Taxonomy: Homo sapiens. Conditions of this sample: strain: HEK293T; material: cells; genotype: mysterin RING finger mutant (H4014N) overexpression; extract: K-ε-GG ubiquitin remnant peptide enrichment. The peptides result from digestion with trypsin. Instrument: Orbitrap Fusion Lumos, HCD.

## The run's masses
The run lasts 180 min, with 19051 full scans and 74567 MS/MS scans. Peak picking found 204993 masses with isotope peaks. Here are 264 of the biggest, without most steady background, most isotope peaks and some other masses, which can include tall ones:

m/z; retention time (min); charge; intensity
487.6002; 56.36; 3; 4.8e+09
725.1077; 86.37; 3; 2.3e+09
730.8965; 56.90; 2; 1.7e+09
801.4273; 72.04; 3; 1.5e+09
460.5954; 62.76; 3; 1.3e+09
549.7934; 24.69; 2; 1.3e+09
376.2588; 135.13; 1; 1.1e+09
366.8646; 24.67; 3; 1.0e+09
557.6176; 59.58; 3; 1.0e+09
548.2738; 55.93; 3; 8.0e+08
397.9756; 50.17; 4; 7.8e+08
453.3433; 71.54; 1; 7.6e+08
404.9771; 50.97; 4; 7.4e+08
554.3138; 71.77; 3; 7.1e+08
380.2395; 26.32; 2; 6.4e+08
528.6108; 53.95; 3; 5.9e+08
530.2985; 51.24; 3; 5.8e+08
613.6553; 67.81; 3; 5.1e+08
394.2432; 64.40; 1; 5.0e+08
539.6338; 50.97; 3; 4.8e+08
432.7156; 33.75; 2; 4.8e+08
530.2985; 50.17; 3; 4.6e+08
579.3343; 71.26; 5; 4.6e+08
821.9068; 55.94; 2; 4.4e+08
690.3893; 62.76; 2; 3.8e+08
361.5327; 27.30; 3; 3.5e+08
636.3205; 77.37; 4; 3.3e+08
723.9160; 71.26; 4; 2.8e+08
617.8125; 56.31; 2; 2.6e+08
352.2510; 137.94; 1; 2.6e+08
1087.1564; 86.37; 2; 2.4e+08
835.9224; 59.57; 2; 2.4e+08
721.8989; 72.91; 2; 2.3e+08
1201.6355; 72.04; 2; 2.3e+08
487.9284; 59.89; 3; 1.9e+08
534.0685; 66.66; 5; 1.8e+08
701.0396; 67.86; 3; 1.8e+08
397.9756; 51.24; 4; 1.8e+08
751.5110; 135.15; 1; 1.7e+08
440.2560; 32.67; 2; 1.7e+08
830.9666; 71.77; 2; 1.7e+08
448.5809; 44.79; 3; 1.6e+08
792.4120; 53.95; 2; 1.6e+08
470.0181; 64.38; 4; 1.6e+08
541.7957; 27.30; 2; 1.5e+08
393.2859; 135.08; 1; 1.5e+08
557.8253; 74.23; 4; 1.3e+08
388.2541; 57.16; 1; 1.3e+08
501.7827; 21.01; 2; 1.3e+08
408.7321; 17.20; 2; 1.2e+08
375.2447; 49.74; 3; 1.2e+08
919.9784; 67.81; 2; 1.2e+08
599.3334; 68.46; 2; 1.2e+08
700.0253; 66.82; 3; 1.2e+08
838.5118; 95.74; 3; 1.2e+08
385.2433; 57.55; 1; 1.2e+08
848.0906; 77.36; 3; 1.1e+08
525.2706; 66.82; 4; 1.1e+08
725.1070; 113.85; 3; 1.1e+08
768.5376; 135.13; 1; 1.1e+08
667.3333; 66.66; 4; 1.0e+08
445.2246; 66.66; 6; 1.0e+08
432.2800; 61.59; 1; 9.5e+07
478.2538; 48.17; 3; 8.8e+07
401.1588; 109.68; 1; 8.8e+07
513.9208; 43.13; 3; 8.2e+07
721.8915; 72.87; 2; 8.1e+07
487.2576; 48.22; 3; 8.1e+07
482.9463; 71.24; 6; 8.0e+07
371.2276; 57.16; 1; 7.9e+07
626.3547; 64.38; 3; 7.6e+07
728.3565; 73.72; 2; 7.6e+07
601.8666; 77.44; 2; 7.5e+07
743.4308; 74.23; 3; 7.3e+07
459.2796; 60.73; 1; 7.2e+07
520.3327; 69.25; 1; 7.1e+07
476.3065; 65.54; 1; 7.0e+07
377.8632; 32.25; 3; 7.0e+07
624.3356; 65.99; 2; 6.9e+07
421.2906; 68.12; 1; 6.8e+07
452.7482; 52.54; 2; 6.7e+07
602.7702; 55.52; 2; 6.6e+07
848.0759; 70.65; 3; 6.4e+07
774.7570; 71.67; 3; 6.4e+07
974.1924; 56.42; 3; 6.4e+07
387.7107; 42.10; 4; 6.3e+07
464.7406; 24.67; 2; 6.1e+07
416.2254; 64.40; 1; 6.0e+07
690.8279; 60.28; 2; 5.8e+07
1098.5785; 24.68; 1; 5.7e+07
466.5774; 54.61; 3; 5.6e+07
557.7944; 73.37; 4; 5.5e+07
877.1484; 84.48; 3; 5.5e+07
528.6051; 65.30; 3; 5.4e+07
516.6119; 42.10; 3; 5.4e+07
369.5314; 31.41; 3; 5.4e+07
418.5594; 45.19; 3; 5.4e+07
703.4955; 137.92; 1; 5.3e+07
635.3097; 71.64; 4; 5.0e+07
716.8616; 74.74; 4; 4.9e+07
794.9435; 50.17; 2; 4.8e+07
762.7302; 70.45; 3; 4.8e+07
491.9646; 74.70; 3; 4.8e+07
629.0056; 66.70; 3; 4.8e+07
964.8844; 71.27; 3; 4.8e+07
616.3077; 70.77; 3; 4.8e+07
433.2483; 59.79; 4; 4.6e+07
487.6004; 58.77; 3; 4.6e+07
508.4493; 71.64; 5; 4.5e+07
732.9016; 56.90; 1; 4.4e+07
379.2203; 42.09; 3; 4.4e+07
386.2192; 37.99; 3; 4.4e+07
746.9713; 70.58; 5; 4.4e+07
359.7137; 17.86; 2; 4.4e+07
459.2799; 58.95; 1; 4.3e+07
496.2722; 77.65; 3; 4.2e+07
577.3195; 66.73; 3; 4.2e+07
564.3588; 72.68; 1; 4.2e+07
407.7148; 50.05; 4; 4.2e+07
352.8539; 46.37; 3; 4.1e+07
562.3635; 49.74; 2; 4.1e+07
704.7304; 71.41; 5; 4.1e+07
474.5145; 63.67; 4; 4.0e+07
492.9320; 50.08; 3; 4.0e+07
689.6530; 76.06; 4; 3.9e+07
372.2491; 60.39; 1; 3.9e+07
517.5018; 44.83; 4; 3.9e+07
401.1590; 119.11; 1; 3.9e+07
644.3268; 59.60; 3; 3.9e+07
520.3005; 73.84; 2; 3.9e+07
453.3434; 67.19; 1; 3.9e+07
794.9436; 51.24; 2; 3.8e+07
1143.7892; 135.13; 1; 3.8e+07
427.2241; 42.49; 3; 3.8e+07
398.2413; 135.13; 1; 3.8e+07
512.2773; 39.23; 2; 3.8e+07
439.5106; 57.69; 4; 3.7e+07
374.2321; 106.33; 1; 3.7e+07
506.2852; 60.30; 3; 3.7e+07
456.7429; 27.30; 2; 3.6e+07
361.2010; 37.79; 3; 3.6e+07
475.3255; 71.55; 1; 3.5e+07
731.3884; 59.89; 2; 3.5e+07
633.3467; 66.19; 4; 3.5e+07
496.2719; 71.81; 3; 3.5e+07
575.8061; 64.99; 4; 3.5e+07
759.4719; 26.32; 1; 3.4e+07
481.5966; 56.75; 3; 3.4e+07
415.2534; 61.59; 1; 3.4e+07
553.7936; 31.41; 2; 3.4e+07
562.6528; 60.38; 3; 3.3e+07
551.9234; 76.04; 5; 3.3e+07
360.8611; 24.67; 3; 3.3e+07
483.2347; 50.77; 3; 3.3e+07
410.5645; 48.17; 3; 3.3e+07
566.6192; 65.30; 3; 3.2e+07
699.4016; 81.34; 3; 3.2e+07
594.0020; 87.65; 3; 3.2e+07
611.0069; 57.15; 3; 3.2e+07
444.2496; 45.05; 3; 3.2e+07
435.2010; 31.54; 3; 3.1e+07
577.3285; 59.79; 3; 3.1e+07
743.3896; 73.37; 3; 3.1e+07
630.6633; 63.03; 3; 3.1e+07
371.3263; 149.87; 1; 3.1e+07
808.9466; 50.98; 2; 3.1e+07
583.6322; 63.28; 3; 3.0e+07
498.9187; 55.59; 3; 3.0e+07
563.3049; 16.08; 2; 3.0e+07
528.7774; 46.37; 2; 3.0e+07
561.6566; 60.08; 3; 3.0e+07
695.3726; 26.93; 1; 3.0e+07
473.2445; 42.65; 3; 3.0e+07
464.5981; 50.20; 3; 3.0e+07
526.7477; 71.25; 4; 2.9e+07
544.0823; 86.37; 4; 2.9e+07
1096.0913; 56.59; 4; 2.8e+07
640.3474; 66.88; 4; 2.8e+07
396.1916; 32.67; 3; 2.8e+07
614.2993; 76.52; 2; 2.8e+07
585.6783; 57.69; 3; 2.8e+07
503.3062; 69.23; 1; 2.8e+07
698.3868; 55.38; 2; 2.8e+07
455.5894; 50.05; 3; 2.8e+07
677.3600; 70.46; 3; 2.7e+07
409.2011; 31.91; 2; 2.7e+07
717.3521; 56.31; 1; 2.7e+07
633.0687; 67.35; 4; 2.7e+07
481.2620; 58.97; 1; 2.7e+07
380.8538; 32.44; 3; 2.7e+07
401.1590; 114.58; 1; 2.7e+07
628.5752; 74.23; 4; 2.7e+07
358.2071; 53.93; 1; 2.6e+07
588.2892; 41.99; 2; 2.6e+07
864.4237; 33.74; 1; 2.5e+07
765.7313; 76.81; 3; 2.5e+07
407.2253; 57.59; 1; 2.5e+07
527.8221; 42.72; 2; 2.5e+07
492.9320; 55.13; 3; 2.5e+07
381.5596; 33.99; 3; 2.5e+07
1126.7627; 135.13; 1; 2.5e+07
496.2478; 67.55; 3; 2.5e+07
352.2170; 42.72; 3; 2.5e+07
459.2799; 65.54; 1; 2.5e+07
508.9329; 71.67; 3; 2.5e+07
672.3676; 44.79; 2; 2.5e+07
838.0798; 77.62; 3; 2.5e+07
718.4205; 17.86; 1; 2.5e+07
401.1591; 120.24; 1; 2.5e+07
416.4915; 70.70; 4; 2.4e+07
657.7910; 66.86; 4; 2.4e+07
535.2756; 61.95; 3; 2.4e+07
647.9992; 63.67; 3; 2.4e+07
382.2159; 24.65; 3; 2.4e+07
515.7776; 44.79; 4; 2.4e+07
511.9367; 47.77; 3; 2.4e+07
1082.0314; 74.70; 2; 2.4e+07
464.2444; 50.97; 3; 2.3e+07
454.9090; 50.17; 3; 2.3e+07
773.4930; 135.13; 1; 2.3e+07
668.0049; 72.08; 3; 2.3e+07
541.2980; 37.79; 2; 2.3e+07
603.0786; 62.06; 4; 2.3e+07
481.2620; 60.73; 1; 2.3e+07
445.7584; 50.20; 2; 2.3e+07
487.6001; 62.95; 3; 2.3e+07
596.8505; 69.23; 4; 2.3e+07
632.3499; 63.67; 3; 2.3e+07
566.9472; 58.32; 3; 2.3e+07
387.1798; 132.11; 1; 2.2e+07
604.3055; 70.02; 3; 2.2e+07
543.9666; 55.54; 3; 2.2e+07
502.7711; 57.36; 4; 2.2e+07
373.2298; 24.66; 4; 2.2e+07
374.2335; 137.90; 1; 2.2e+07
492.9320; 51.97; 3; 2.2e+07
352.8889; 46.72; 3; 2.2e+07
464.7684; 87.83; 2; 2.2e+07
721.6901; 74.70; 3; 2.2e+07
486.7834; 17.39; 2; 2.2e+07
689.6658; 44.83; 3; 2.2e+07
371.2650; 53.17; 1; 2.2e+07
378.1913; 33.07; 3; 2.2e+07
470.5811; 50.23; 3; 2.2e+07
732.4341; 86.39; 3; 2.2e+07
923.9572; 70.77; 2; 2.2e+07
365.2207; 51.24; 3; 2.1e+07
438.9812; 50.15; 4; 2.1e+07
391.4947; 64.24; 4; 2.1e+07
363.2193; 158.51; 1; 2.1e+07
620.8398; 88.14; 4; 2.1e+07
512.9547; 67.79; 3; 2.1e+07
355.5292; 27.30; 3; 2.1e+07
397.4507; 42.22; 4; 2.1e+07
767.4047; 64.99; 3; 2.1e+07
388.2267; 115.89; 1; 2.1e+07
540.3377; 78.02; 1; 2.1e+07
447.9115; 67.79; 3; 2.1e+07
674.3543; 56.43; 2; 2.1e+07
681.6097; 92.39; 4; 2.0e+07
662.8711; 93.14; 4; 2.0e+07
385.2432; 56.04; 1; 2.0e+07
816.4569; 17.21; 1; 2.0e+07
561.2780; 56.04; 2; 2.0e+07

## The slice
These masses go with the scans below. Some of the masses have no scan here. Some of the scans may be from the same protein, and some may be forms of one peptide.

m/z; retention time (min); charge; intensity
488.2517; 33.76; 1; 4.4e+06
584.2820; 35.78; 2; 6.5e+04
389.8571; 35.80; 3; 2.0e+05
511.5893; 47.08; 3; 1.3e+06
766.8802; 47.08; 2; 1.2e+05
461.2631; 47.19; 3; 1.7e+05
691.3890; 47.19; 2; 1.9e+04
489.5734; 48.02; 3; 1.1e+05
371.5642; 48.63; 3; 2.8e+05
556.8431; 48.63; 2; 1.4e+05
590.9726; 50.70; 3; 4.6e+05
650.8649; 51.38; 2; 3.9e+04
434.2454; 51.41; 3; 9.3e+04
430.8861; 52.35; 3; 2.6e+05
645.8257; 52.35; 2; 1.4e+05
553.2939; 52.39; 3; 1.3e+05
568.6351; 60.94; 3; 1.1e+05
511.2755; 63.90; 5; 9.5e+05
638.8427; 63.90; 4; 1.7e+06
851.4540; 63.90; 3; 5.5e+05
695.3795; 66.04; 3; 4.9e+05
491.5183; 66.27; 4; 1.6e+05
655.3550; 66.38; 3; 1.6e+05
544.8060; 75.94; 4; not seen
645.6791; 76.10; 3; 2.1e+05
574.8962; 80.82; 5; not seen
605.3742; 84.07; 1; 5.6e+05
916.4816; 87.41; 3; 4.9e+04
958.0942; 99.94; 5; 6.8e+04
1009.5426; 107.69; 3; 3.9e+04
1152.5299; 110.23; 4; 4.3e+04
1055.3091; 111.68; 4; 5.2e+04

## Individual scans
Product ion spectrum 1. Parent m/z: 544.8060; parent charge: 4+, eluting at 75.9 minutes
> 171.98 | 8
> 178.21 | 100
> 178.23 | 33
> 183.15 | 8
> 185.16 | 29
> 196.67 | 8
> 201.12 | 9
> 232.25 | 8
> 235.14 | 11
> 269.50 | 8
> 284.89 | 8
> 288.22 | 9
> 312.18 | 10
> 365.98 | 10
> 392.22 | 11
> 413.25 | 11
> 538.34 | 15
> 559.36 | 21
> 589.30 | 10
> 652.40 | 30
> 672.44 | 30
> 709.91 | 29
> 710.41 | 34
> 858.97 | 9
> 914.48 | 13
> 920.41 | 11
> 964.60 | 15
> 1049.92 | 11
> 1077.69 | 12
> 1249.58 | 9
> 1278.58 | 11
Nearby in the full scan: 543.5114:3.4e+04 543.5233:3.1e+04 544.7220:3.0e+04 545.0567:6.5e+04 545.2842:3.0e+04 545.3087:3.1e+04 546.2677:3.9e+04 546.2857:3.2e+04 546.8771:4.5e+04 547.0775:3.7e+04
Peak assignments:
y4 559.36
y5 672.44
b12 1278.58
a2 235.14
Call: YVDTPFGKPSDALILGK(gg)IK
Confidence: uncertain
Alternatives: YVDTPFGKPSDALILGKIK(gg) [outside chance]
Localization is not certain.
Protein: S-methyl-5'-thioadenosine phosphorylase (MTAP, Q13126), if the peptide is right

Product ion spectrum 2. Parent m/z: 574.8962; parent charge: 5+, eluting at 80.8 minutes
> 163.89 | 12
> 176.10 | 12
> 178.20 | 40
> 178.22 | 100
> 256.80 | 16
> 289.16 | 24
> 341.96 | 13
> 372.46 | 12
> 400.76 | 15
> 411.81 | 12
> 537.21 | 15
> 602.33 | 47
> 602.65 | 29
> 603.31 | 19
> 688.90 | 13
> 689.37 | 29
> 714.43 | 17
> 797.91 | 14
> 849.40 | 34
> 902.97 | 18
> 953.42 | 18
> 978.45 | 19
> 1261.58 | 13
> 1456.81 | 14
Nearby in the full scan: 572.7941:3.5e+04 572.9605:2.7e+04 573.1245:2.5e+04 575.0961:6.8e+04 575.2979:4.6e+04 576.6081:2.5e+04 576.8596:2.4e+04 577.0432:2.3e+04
Peak assignments:
y3 289.16
y6 689.37
y7 849.40
y8 978.45
y13++ 797.91
y15++ 902.97
Call: GKEFEFSQLPLKVEFLEC(cam)SAK(gg)GGR
Confidence: probable
Protein: Signal recognition particle receptor subunit beta (SRPRB, Q9Y5M8)

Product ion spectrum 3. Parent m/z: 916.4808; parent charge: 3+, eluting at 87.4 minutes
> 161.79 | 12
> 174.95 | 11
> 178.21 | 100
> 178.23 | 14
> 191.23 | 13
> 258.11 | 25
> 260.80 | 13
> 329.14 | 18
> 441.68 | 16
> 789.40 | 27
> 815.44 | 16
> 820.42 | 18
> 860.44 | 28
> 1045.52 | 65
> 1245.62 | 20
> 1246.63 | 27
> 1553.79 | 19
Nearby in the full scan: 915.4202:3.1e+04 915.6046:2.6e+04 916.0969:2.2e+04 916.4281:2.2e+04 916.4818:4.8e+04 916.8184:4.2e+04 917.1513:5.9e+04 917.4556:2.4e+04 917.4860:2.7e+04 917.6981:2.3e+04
Peak assignments:
y7 789.40
y8 860.44
y10 1045.52
y12 1245.62
b3 258.11
b4 329.14
y12 isotope 1246.63
Call: DAAAVGNHVAK(gg)LLQSIGQAPESISEK
Confidence: uncertain
Protein: NEDD8-activating enzyme E1 regulatory subunit (NAE1, Q13564), if the peptide is right

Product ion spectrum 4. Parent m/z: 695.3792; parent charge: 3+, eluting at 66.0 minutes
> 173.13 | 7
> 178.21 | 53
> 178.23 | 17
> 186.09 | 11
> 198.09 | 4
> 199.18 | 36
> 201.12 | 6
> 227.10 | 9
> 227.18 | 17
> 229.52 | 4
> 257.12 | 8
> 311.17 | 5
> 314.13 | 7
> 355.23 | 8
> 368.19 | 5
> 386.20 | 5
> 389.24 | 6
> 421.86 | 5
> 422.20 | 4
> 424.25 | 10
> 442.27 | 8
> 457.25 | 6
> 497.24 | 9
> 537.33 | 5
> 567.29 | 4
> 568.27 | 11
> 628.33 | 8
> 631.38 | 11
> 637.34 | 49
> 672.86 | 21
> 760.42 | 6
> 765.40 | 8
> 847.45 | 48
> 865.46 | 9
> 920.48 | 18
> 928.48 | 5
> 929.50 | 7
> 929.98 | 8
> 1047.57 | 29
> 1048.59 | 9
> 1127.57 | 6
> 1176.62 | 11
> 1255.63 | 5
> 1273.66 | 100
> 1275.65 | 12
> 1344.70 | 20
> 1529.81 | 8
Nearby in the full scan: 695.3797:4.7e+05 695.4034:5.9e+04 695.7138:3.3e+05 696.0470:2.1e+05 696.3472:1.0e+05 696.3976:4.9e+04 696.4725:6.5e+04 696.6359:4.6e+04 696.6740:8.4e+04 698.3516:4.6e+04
Peak assignments:
y3 389.24
y4 631.38
y5 760.42
y6 847.45
y8 1047.57
y9 1176.62
y10 1273.66
y10++ 637.34
y11 1344.70
y11++ 672.86
y13++ 765.40
y15++ 865.46
b2 227.18
b3 355.23
b4 442.27
y10-H2O++ 628.33
y16-H2O++ 920.48
b4-H2O 424.25
b5-H2O 537.33
a2 199.18
internal SI-CO 173.13
internal GQ 186.09
internal SI 201.12
internal PE 227.10
internal GQA 257.12
internal QSIG 386.20
Call: LLQSIGQAPESISEK(gg)ELK
Confidence: secure
Protein: NEDD8-activating enzyme E1 regulatory subunit (NAE1, Q13564)

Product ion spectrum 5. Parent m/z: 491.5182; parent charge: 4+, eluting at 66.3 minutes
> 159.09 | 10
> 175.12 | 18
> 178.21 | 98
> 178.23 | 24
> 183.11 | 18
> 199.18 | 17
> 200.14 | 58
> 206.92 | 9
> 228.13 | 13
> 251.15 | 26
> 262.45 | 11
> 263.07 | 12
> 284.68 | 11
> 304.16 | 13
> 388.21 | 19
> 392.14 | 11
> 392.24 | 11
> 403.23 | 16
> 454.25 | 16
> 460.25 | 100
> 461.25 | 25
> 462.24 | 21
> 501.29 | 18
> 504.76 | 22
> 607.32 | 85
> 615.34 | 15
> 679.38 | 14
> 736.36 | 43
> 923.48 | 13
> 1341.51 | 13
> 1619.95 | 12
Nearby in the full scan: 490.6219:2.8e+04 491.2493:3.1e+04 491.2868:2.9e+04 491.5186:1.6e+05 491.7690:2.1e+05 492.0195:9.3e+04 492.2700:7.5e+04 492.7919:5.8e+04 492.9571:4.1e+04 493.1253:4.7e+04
Peak assignments:
y1 175.12
y2 304.16
y3 403.23
y4 460.25
y5 607.32
y6 736.36
b2 228.13
b5 615.34
b4-NH3 461.25
a2 200.14
internal LH 251.15
internal LLHH 501.29
Call: NLLHHILSGK(gg)EFGVER
Confidence: secure
Protein: Phosphorylase b kinase regulatory subunit alpha, skeletal muscle isoform (PHKA1, P46020) (or a close relative)

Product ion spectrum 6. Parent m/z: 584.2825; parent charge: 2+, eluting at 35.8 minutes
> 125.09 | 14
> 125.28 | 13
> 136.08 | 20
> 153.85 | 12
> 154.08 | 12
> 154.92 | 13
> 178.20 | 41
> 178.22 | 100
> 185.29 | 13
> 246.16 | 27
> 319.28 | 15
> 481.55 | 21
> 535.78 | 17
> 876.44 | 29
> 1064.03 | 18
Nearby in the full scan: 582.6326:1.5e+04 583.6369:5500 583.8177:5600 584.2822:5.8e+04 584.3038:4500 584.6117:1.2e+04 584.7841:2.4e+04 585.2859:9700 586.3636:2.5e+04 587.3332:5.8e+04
Peak assignments:
y2 246.16
y6 876.44
imm Y 136.08
Call: YQK(gg)C(cam)LDAR
Confidence: probable
Protein: Amyloid beta precursor protein binding family B member 1 (APBB1, O00213)

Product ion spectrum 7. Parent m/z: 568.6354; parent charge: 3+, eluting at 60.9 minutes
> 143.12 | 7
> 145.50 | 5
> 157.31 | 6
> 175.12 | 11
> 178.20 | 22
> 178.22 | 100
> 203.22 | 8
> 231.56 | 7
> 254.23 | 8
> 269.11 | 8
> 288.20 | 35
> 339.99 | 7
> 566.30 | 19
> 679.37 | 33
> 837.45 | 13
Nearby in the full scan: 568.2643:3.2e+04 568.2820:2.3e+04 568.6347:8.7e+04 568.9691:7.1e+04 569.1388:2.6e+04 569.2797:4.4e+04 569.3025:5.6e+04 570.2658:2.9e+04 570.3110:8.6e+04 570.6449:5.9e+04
Peak assignments:
y1 175.12
y2 288.20
y4 566.30
y5 679.37
b2 269.11
Call: HMGVLGTSK(gg)LYDIR
Confidence: probable
Protein: Phosphorylase b kinase regulatory subunit alpha, skeletal muscle isoform (PHKA1, P46020)

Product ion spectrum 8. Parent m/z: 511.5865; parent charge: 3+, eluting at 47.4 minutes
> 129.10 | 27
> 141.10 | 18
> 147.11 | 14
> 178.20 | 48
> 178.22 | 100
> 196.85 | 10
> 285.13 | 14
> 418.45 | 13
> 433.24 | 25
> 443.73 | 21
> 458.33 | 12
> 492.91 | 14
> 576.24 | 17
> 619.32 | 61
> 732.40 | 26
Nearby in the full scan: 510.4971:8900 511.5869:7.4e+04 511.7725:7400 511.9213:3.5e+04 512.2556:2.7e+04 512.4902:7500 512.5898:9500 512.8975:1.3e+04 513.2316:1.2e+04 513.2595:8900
Peak assignments:
y1 147.11
y4 433.24
y5 619.32
y6 732.40
b2 285.13
y1-H2O 129.10
Call: HFC(cam)NK(gg)LWNATK
Confidence: secure
Protein: Valine--tRNA ligase (VARS1, P26640)

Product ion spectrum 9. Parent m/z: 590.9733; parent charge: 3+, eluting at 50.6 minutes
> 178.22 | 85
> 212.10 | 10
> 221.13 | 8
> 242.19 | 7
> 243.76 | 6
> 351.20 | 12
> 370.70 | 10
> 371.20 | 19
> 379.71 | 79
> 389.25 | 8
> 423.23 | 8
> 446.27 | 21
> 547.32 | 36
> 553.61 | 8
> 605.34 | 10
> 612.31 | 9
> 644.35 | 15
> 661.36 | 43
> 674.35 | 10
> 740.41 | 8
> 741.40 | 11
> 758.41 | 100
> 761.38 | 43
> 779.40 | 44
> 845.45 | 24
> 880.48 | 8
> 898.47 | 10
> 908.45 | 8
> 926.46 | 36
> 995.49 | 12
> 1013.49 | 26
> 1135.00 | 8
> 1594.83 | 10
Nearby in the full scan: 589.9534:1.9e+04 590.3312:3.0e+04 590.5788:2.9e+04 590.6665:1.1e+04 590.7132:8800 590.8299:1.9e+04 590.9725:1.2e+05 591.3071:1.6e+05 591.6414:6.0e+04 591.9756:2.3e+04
Peak assignments:
y5 661.36
y6 758.41
y6++ 379.71
y7 845.45
y7++ 423.23
b8 926.46
b9 1013.49
y6-H2O 740.41
y6-NH3 741.40
y6-H2O++ 370.70
y6-NH3++ 371.20
b8-H2O 908.45
a8 898.47
internal PDRDK 612.31
Call: DGLAPEK(gg)TSPDRDKK
Confidence: uncertain
Protein: Arginine/serine-rich coiled-coil protein 2 (RSRC2, Q7L4I2), if the peptide is right

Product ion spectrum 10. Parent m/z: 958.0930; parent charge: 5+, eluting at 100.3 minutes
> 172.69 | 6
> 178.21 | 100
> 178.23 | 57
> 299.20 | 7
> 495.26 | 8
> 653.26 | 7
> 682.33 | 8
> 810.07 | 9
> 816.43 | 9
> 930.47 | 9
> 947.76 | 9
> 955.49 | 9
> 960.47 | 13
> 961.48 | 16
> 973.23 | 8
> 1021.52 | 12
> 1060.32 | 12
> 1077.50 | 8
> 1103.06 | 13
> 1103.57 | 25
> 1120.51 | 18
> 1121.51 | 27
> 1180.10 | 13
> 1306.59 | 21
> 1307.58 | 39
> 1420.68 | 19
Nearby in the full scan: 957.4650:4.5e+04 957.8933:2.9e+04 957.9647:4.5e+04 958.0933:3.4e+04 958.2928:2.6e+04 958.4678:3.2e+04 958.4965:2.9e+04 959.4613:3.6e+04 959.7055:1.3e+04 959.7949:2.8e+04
Peak assignments: none
Call: no reliable match

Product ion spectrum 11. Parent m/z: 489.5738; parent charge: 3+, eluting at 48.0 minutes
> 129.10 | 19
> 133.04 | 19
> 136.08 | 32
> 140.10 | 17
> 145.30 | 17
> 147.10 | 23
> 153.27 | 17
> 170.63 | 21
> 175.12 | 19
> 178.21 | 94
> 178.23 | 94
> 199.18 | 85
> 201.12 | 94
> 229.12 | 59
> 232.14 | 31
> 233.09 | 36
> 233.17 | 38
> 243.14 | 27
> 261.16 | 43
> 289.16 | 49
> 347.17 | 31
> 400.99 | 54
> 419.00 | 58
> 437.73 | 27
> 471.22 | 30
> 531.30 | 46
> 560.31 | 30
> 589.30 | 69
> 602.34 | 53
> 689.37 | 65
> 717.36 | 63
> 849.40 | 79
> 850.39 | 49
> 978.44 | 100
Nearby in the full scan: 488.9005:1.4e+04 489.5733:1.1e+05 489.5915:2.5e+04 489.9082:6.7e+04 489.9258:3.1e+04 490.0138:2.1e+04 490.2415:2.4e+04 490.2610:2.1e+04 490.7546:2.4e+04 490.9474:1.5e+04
Against scan 2, the neutral mass is about 1403.75 Da lighter. The peaks in common include scan 2's y3, y6, y7 and y8.
Peak assignments:
y1 175.12
y2 232.14
y3 289.16
y4 531.30
y5 602.34
y6 689.37
y7 849.40
y8 978.44
b2 229.12
a2 201.12
imm C(cam) 133.04
Call: VEFLEC(cam)SAK(gg)GGR
Confidence: secure
Protein: Signal recognition particle receptor subunit beta (SRPRB, Q9Y5M8)

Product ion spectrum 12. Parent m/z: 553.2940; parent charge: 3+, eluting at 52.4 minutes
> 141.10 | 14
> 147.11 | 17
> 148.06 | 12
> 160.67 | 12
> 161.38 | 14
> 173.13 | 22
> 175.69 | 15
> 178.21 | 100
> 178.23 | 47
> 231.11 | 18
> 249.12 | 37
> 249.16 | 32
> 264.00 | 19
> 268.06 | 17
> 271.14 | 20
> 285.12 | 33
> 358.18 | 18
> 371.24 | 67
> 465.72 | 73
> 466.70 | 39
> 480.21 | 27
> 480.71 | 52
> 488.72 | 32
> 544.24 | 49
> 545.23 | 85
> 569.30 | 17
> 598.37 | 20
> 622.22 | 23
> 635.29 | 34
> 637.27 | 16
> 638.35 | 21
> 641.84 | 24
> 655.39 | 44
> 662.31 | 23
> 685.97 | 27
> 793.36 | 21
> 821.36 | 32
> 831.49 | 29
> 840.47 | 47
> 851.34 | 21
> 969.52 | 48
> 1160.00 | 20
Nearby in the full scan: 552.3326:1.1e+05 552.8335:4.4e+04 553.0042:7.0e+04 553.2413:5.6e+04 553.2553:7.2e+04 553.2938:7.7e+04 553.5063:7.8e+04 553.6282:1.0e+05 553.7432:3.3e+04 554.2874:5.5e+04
Peak assignments:
y3 371.24
y5 598.37
y6 655.39
y8 840.47
y9 969.52
y11++ 641.84
y6-NH3 638.35
b3-H2O 358.18
a2 249.12
Call: EFVAK(gg)EGQGNLPVR
Confidence: probable
Protein: NEDD8-activating enzyme E1 regulatory subunit (NAE1, Q13564)

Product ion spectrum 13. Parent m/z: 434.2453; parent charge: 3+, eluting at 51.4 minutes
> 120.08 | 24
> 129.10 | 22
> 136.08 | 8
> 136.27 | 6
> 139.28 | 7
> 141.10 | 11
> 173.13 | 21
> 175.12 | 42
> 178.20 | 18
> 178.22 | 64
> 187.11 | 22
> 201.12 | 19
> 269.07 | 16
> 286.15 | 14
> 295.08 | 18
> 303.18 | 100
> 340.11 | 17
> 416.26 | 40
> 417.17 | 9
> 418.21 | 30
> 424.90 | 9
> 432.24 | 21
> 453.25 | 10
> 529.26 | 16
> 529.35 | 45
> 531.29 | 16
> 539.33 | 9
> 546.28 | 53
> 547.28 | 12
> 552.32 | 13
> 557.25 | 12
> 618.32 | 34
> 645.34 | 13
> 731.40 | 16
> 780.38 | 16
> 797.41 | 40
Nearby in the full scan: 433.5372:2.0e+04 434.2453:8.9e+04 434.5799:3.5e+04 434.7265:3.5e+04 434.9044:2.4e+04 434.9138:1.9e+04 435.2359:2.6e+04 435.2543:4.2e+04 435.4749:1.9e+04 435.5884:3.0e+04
Peak assignments:
y1 175.12
y2 303.18
y3 418.21
y4 531.29
y5 618.32
y6 731.40
y2-NH3 286.15
b3-H2O 453.25
b4-H2O 552.32
a2 201.12
Call: EVK(gg)VLSIDQR
Confidence: secure
Protein: Protein archease (ZBTB8OS, Q8IWT0)

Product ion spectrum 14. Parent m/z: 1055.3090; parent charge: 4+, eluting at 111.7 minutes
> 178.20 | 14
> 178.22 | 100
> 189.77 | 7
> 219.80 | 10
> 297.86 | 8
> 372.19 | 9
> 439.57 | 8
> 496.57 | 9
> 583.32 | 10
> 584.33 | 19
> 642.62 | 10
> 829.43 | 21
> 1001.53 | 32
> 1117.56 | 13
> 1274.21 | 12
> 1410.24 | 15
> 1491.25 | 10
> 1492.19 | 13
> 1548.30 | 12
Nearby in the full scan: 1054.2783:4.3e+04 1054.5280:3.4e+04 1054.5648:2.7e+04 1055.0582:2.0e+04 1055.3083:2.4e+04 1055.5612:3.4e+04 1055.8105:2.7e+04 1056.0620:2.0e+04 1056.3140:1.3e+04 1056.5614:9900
Peak assignments:
y8 1001.53
y14++ 829.43
y26++ 1491.25
b4 372.19
b6 584.33
Call: SLGNVIDPLDVIYGISLQGLHNQLLNSNLDPSEVEK(gg)AK isolated at M+1
Confidence: uncertain
Protein: Valine--tRNA ligase (VARS1, P26640), if the peptide is right

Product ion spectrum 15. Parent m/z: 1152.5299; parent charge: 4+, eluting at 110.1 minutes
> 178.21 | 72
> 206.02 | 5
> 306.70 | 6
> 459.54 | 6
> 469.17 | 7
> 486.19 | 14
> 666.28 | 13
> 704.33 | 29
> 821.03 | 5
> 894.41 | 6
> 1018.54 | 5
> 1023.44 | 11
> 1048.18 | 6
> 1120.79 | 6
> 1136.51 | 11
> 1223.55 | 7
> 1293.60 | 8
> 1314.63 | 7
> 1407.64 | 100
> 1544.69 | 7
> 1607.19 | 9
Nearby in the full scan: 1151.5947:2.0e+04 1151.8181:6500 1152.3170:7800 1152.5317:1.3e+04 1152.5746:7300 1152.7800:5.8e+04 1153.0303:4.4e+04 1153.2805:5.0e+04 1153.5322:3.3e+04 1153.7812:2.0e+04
Peak assignments:
y5 666.28
y7 894.41
y8 1023.44
y9 1136.51
y10 1223.55
y12 1407.64
y12++ 704.33
b5 486.19
b5-NH3 469.17
Call: NENGAPEDEENFEEAIK(gg)NVNTALNTTQIPSSIEDIFNDDR
Confidence: uncertain
Protein: NEDD8-activating enzyme E1 regulatory subunit (NAE1, Q13564), if the peptide is right

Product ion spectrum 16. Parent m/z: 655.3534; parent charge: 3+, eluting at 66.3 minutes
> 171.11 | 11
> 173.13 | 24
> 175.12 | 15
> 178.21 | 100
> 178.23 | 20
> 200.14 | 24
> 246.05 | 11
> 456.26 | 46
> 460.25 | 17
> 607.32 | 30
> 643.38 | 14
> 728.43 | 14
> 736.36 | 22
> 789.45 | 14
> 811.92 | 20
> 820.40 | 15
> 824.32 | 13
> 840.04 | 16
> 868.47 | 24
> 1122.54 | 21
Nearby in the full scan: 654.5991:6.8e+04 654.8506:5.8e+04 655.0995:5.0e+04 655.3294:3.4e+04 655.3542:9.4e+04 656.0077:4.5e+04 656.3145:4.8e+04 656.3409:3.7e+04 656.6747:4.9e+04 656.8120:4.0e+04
Peak assignments:
y1 175.12
y4 460.25
y5 607.32
y6 736.36
y9 1122.54
y13++ 811.92
y14++ 868.47
b8-NH3++ 456.26
a2 200.14
Call: NLLHHILSGK(gg)EFGVER isolated at M+1
Confidence: probable
Protein: Phosphorylase b kinase regulatory subunit alpha, skeletal muscle isoform (PHKA1, P46020) (or a close relative)

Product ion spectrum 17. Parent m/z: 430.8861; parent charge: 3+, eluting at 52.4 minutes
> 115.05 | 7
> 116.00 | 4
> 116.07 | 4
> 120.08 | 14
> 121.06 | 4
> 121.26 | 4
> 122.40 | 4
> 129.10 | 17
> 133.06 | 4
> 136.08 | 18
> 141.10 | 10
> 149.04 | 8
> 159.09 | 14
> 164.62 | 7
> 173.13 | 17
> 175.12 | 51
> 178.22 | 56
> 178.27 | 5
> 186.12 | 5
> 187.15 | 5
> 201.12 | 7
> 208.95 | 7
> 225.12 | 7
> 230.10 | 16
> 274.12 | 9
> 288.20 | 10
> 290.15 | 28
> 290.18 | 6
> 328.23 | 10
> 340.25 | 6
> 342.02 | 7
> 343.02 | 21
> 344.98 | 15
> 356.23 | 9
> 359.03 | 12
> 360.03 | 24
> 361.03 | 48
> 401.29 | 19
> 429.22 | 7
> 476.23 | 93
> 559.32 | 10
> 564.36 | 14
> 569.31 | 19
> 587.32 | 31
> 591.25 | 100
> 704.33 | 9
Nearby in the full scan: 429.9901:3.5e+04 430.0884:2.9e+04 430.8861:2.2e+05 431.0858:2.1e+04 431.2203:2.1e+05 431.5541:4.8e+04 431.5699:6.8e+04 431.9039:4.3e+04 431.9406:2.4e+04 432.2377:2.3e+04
Peak assignments:
y1 175.12
y2 290.15
y3 476.23
y4 591.25
y5 704.33
b2 356.23
b5 587.32
y3-NH3++ 230.10
b5-H2O 569.31
a2 328.23
a5 559.32
internal SL-CO 173.13
internal SL 201.12
imm W 159.09
Call: K(gg)LGSSLDWDR
Confidence: secure
Protein: Valine--tRNA ligase (VARS1, P26640)

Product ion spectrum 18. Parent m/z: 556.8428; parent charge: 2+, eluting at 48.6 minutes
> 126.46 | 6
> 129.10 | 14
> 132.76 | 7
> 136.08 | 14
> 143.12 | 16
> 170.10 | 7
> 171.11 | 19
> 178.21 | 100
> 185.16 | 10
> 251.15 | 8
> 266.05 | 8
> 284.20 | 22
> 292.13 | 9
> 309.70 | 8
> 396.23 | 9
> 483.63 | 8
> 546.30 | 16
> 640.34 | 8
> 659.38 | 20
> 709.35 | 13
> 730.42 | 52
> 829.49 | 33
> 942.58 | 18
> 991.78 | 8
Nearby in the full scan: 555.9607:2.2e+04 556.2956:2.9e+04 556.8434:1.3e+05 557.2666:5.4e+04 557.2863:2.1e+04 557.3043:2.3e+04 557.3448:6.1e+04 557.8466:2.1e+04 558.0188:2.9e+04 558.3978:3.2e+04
Peak assignments:
y3 546.30
y4 659.38
y5 730.42
y6 829.49
y7 942.58
b2 171.11
b3 284.20
a2 143.12
Call: AVLVALK(gg)ER
Confidence: secure
Protein: Valine--tRNA ligase (VARS1, P26640)

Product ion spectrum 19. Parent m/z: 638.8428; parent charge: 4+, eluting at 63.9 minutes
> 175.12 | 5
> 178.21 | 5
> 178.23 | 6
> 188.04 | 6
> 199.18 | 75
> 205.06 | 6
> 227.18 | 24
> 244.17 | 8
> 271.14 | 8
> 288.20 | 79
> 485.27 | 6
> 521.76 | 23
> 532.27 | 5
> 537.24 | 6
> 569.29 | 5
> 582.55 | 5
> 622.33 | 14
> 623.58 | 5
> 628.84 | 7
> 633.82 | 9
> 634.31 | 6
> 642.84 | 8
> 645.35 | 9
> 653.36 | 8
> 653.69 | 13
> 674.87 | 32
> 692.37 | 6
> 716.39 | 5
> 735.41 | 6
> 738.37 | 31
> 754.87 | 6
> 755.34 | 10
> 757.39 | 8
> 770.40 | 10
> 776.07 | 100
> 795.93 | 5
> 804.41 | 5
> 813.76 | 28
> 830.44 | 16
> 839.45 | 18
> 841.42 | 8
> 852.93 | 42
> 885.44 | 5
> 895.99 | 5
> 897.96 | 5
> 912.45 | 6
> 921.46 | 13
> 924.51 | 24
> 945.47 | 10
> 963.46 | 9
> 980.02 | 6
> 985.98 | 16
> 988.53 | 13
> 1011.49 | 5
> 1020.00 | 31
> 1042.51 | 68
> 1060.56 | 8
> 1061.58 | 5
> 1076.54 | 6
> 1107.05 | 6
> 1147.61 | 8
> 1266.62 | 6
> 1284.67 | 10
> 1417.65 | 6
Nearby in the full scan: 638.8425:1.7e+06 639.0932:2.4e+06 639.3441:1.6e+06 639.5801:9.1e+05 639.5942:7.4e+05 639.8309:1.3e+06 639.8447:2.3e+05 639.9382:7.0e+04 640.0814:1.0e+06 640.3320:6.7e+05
Peak assignments:
y1 175.12
y2 288.20
y4 532.27
y5 645.35
y6 716.39
y7 830.44
y8 945.47
y9 1042.51
y9++ 521.76
y11 1266.62
y13++ 754.87
y14++ 804.41
y15++ 852.93
y16++ 921.46
y17++ 985.98
y18++ 1107.05
y18+++ 738.37
y19+++ 776.07
y20+++ 813.76
b2 227.18
y16-H2O++ 912.45
b13-NH3++ 795.93
a2 199.18
internal IK(gg)E 485.27
internal IK(gg)EH 622.33
Call: IIIK(gg)EHPVIESHPDNALEDLR
Confidence: secure
Protein: NEDD8-activating enzyme E1 regulatory subunit (NAE1, Q13564)

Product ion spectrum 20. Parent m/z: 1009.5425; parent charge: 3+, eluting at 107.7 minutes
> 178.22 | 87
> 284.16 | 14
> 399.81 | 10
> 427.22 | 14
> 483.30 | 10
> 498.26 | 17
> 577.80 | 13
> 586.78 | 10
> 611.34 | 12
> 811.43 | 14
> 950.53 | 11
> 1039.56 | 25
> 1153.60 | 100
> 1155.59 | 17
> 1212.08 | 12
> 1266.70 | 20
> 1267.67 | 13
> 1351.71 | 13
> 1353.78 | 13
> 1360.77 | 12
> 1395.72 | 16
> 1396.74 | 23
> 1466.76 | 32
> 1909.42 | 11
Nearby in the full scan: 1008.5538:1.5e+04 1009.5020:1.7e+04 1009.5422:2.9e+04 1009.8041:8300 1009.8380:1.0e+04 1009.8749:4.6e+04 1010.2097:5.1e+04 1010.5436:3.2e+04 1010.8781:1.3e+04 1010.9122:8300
Peak assignments:
y8 1153.60
y9 1266.70
y10 1395.72
y11 1466.76
b9 950.53
b3-H2O 284.16
internal PSIE 427.22
internal PSIEA 498.26
internal PSIEAI 611.34
Call: ISTYSTIAIPSIEAIAELPLDYK(gg)FTR
Confidence: uncertain
Protein: 5'-nucleotidase domain-containing protein 1 (NT5DC1, Q5TFE4), if the peptide is right

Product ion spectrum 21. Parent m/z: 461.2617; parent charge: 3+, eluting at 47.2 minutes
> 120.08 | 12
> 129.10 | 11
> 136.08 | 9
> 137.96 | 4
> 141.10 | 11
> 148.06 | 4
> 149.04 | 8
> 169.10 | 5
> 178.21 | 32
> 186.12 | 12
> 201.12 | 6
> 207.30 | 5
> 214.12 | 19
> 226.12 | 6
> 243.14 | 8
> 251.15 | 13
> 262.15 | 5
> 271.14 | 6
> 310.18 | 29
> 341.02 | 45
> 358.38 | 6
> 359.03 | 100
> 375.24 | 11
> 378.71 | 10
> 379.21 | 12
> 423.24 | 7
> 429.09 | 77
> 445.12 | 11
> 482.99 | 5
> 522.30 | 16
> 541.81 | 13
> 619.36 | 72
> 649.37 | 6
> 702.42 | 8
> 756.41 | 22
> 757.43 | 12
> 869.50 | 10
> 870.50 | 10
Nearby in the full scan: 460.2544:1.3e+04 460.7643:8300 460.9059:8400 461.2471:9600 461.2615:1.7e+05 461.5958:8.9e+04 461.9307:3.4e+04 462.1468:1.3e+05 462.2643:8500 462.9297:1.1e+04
Peak assignments:
y2 262.15
y3 375.24
y4 522.30
y5 619.36
y5++ 310.18
y6 756.41
y6++ 378.71
y7 869.50
y9++ 541.81
imm F 120.08
y7 isotope 870.50
Call: GK(gg)NVIHPFLSR
Confidence: secure
Protein: Valine--tRNA ligase (VARS1, P26640)

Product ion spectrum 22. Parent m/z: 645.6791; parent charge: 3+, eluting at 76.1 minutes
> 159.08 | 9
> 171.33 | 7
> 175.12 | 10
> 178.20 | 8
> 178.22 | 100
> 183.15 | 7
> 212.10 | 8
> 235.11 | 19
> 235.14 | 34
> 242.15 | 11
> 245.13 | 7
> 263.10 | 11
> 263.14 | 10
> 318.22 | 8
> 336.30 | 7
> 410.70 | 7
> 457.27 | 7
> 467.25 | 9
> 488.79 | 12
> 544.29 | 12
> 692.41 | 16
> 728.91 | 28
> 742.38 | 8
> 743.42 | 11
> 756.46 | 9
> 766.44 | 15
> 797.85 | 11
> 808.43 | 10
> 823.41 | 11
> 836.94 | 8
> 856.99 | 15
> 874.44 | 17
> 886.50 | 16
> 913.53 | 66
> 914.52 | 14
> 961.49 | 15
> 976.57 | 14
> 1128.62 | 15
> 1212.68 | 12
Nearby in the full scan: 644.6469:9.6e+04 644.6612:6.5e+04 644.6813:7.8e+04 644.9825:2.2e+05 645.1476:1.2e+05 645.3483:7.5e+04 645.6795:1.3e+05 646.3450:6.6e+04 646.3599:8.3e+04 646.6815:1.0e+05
Peak assignments:
y9 913.53
y9++ 457.27
y11 1212.68
y13++ 728.91
y15++ 836.94
b2 263.14
b2-H2O 245.13
a2 235.14
internal PFGK(gg) 544.29
Call: YVDTPFGK(gg)PSDALILGK
Confidence: probable
Protein: S-methyl-5'-thioadenosine phosphorylase (MTAP, Q13126)

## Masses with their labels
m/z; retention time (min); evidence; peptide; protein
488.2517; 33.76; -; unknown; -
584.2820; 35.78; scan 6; YQK(gg)C(cam)LDAR; APBB1
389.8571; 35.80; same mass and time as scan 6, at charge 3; YQK(gg)C(cam)LDAR; APBB1
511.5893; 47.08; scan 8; HFC(cam)NK(gg)LWNATK; VARS1
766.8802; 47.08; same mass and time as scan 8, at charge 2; HFC(cam)NK(gg)LWNATK; VARS1
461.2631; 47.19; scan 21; GK(gg)NVIHPFLSR; VARS1
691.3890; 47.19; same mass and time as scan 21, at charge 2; GK(gg)NVIHPFLSR; VARS1
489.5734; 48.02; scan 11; VEFLEC(cam)SAK(gg)GGR; SRPRB
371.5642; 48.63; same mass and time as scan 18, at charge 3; AVLVALK(gg)ER; VARS1
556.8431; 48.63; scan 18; AVLVALK(gg)ER; VARS1
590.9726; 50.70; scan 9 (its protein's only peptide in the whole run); DGLAPEK(gg)TSPDRDKK (uncertain); RSRC2, if the peptide is right (rests on one peptide)
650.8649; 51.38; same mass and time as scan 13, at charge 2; EVK(gg)VLSIDQR; ZBTB8OS
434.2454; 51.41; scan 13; EVK(gg)VLSIDQR; ZBTB8OS
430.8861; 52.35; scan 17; K(gg)LGSSLDWDR; VARS1
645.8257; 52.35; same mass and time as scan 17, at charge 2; K(gg)LGSSLDWDR; VARS1
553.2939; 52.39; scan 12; EFVAK(gg)EGQGNLPVR; NAE1
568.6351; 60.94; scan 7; HMGVLGTSK(gg)LYDIR; PHKA1
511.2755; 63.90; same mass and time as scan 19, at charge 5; IIIK(gg)EHPVIESHPDNALEDLR; NAE1
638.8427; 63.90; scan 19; IIIK(gg)EHPVIESHPDNALEDLR; NAE1
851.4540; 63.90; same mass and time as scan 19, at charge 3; IIIK(gg)EHPVIESHPDNALEDLR; NAE1
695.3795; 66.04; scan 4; LLQSIGQAPESISEK(gg)ELK; NAE1
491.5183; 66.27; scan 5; NLLHHILSGK(gg)EFGVER; PHKA1 (or a close relative)
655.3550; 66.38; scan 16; NLLHHILSGK(gg)EFGVER isolated at M+1; PHKA1 (or a close relative)
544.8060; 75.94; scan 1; YVDTPFGKPSDALILGK(gg)IK (uncertain); MTAP, if the peptide is right
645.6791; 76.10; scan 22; YVDTPFGK(gg)PSDALILGK; MTAP
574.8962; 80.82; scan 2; GKEFEFSQLPLKVEFLEC(cam)SAK(gg)GGR; SRPRB
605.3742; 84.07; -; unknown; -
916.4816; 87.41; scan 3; DAAAVGNHVAK(gg)LLQSIGQAPESISEK (uncertain); NAE1, if the peptide is right
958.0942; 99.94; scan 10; unknown; -
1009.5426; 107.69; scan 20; ISTYSTIAIPSIEAIAELPLDYK(gg)FTR (uncertain); NT5DC1, if the peptide is right
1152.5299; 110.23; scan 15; NENGAPEDEENFEEAIK(gg)NVNTALNTTQIPSSIEDIFNDDR (uncertain); NAE1, if the peptide is right
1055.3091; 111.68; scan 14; SLGNVIDPLDVIYGISLQGLHNQLLNSNLDPSEVEK(gg)AK isolated at M+1 (uncertain); VARS1, if the peptide is right

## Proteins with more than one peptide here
- Scans 2 and 11: 2 peptides of Signal recognition particle receptor subunit beta (SRPRB, Q9Y5M8). These scans cover residues 229-252 of its 271 residues.
- Scans 4, 12 and 19: 3 peptides of NEDD8-activating enzyme E1 regulatory subunit (NAE1, Q13564). These scans cover residues 164-184, 313-326 and 364-381 of its 534 residues. Scans 3 and 15 may belong here too.
- Scans 5, 7 and 16: 2 peptides of Phosphorylase b kinase regulatory subunit alpha, skeletal muscle isoform (PHKA1, P46020). These scans cover residues 501-514 and 956-971 of its 1223 residues. 1 of the peptides could also come from a close relative.
- Scans 8, 17, 18 and 21: 4 peptides of Valine--tRNA ligase (VARS1, P26640). These scans cover residues 433-442, 561-571, 639-647 and 948-958 of its 1264 residues. Scan 14 may belong here too.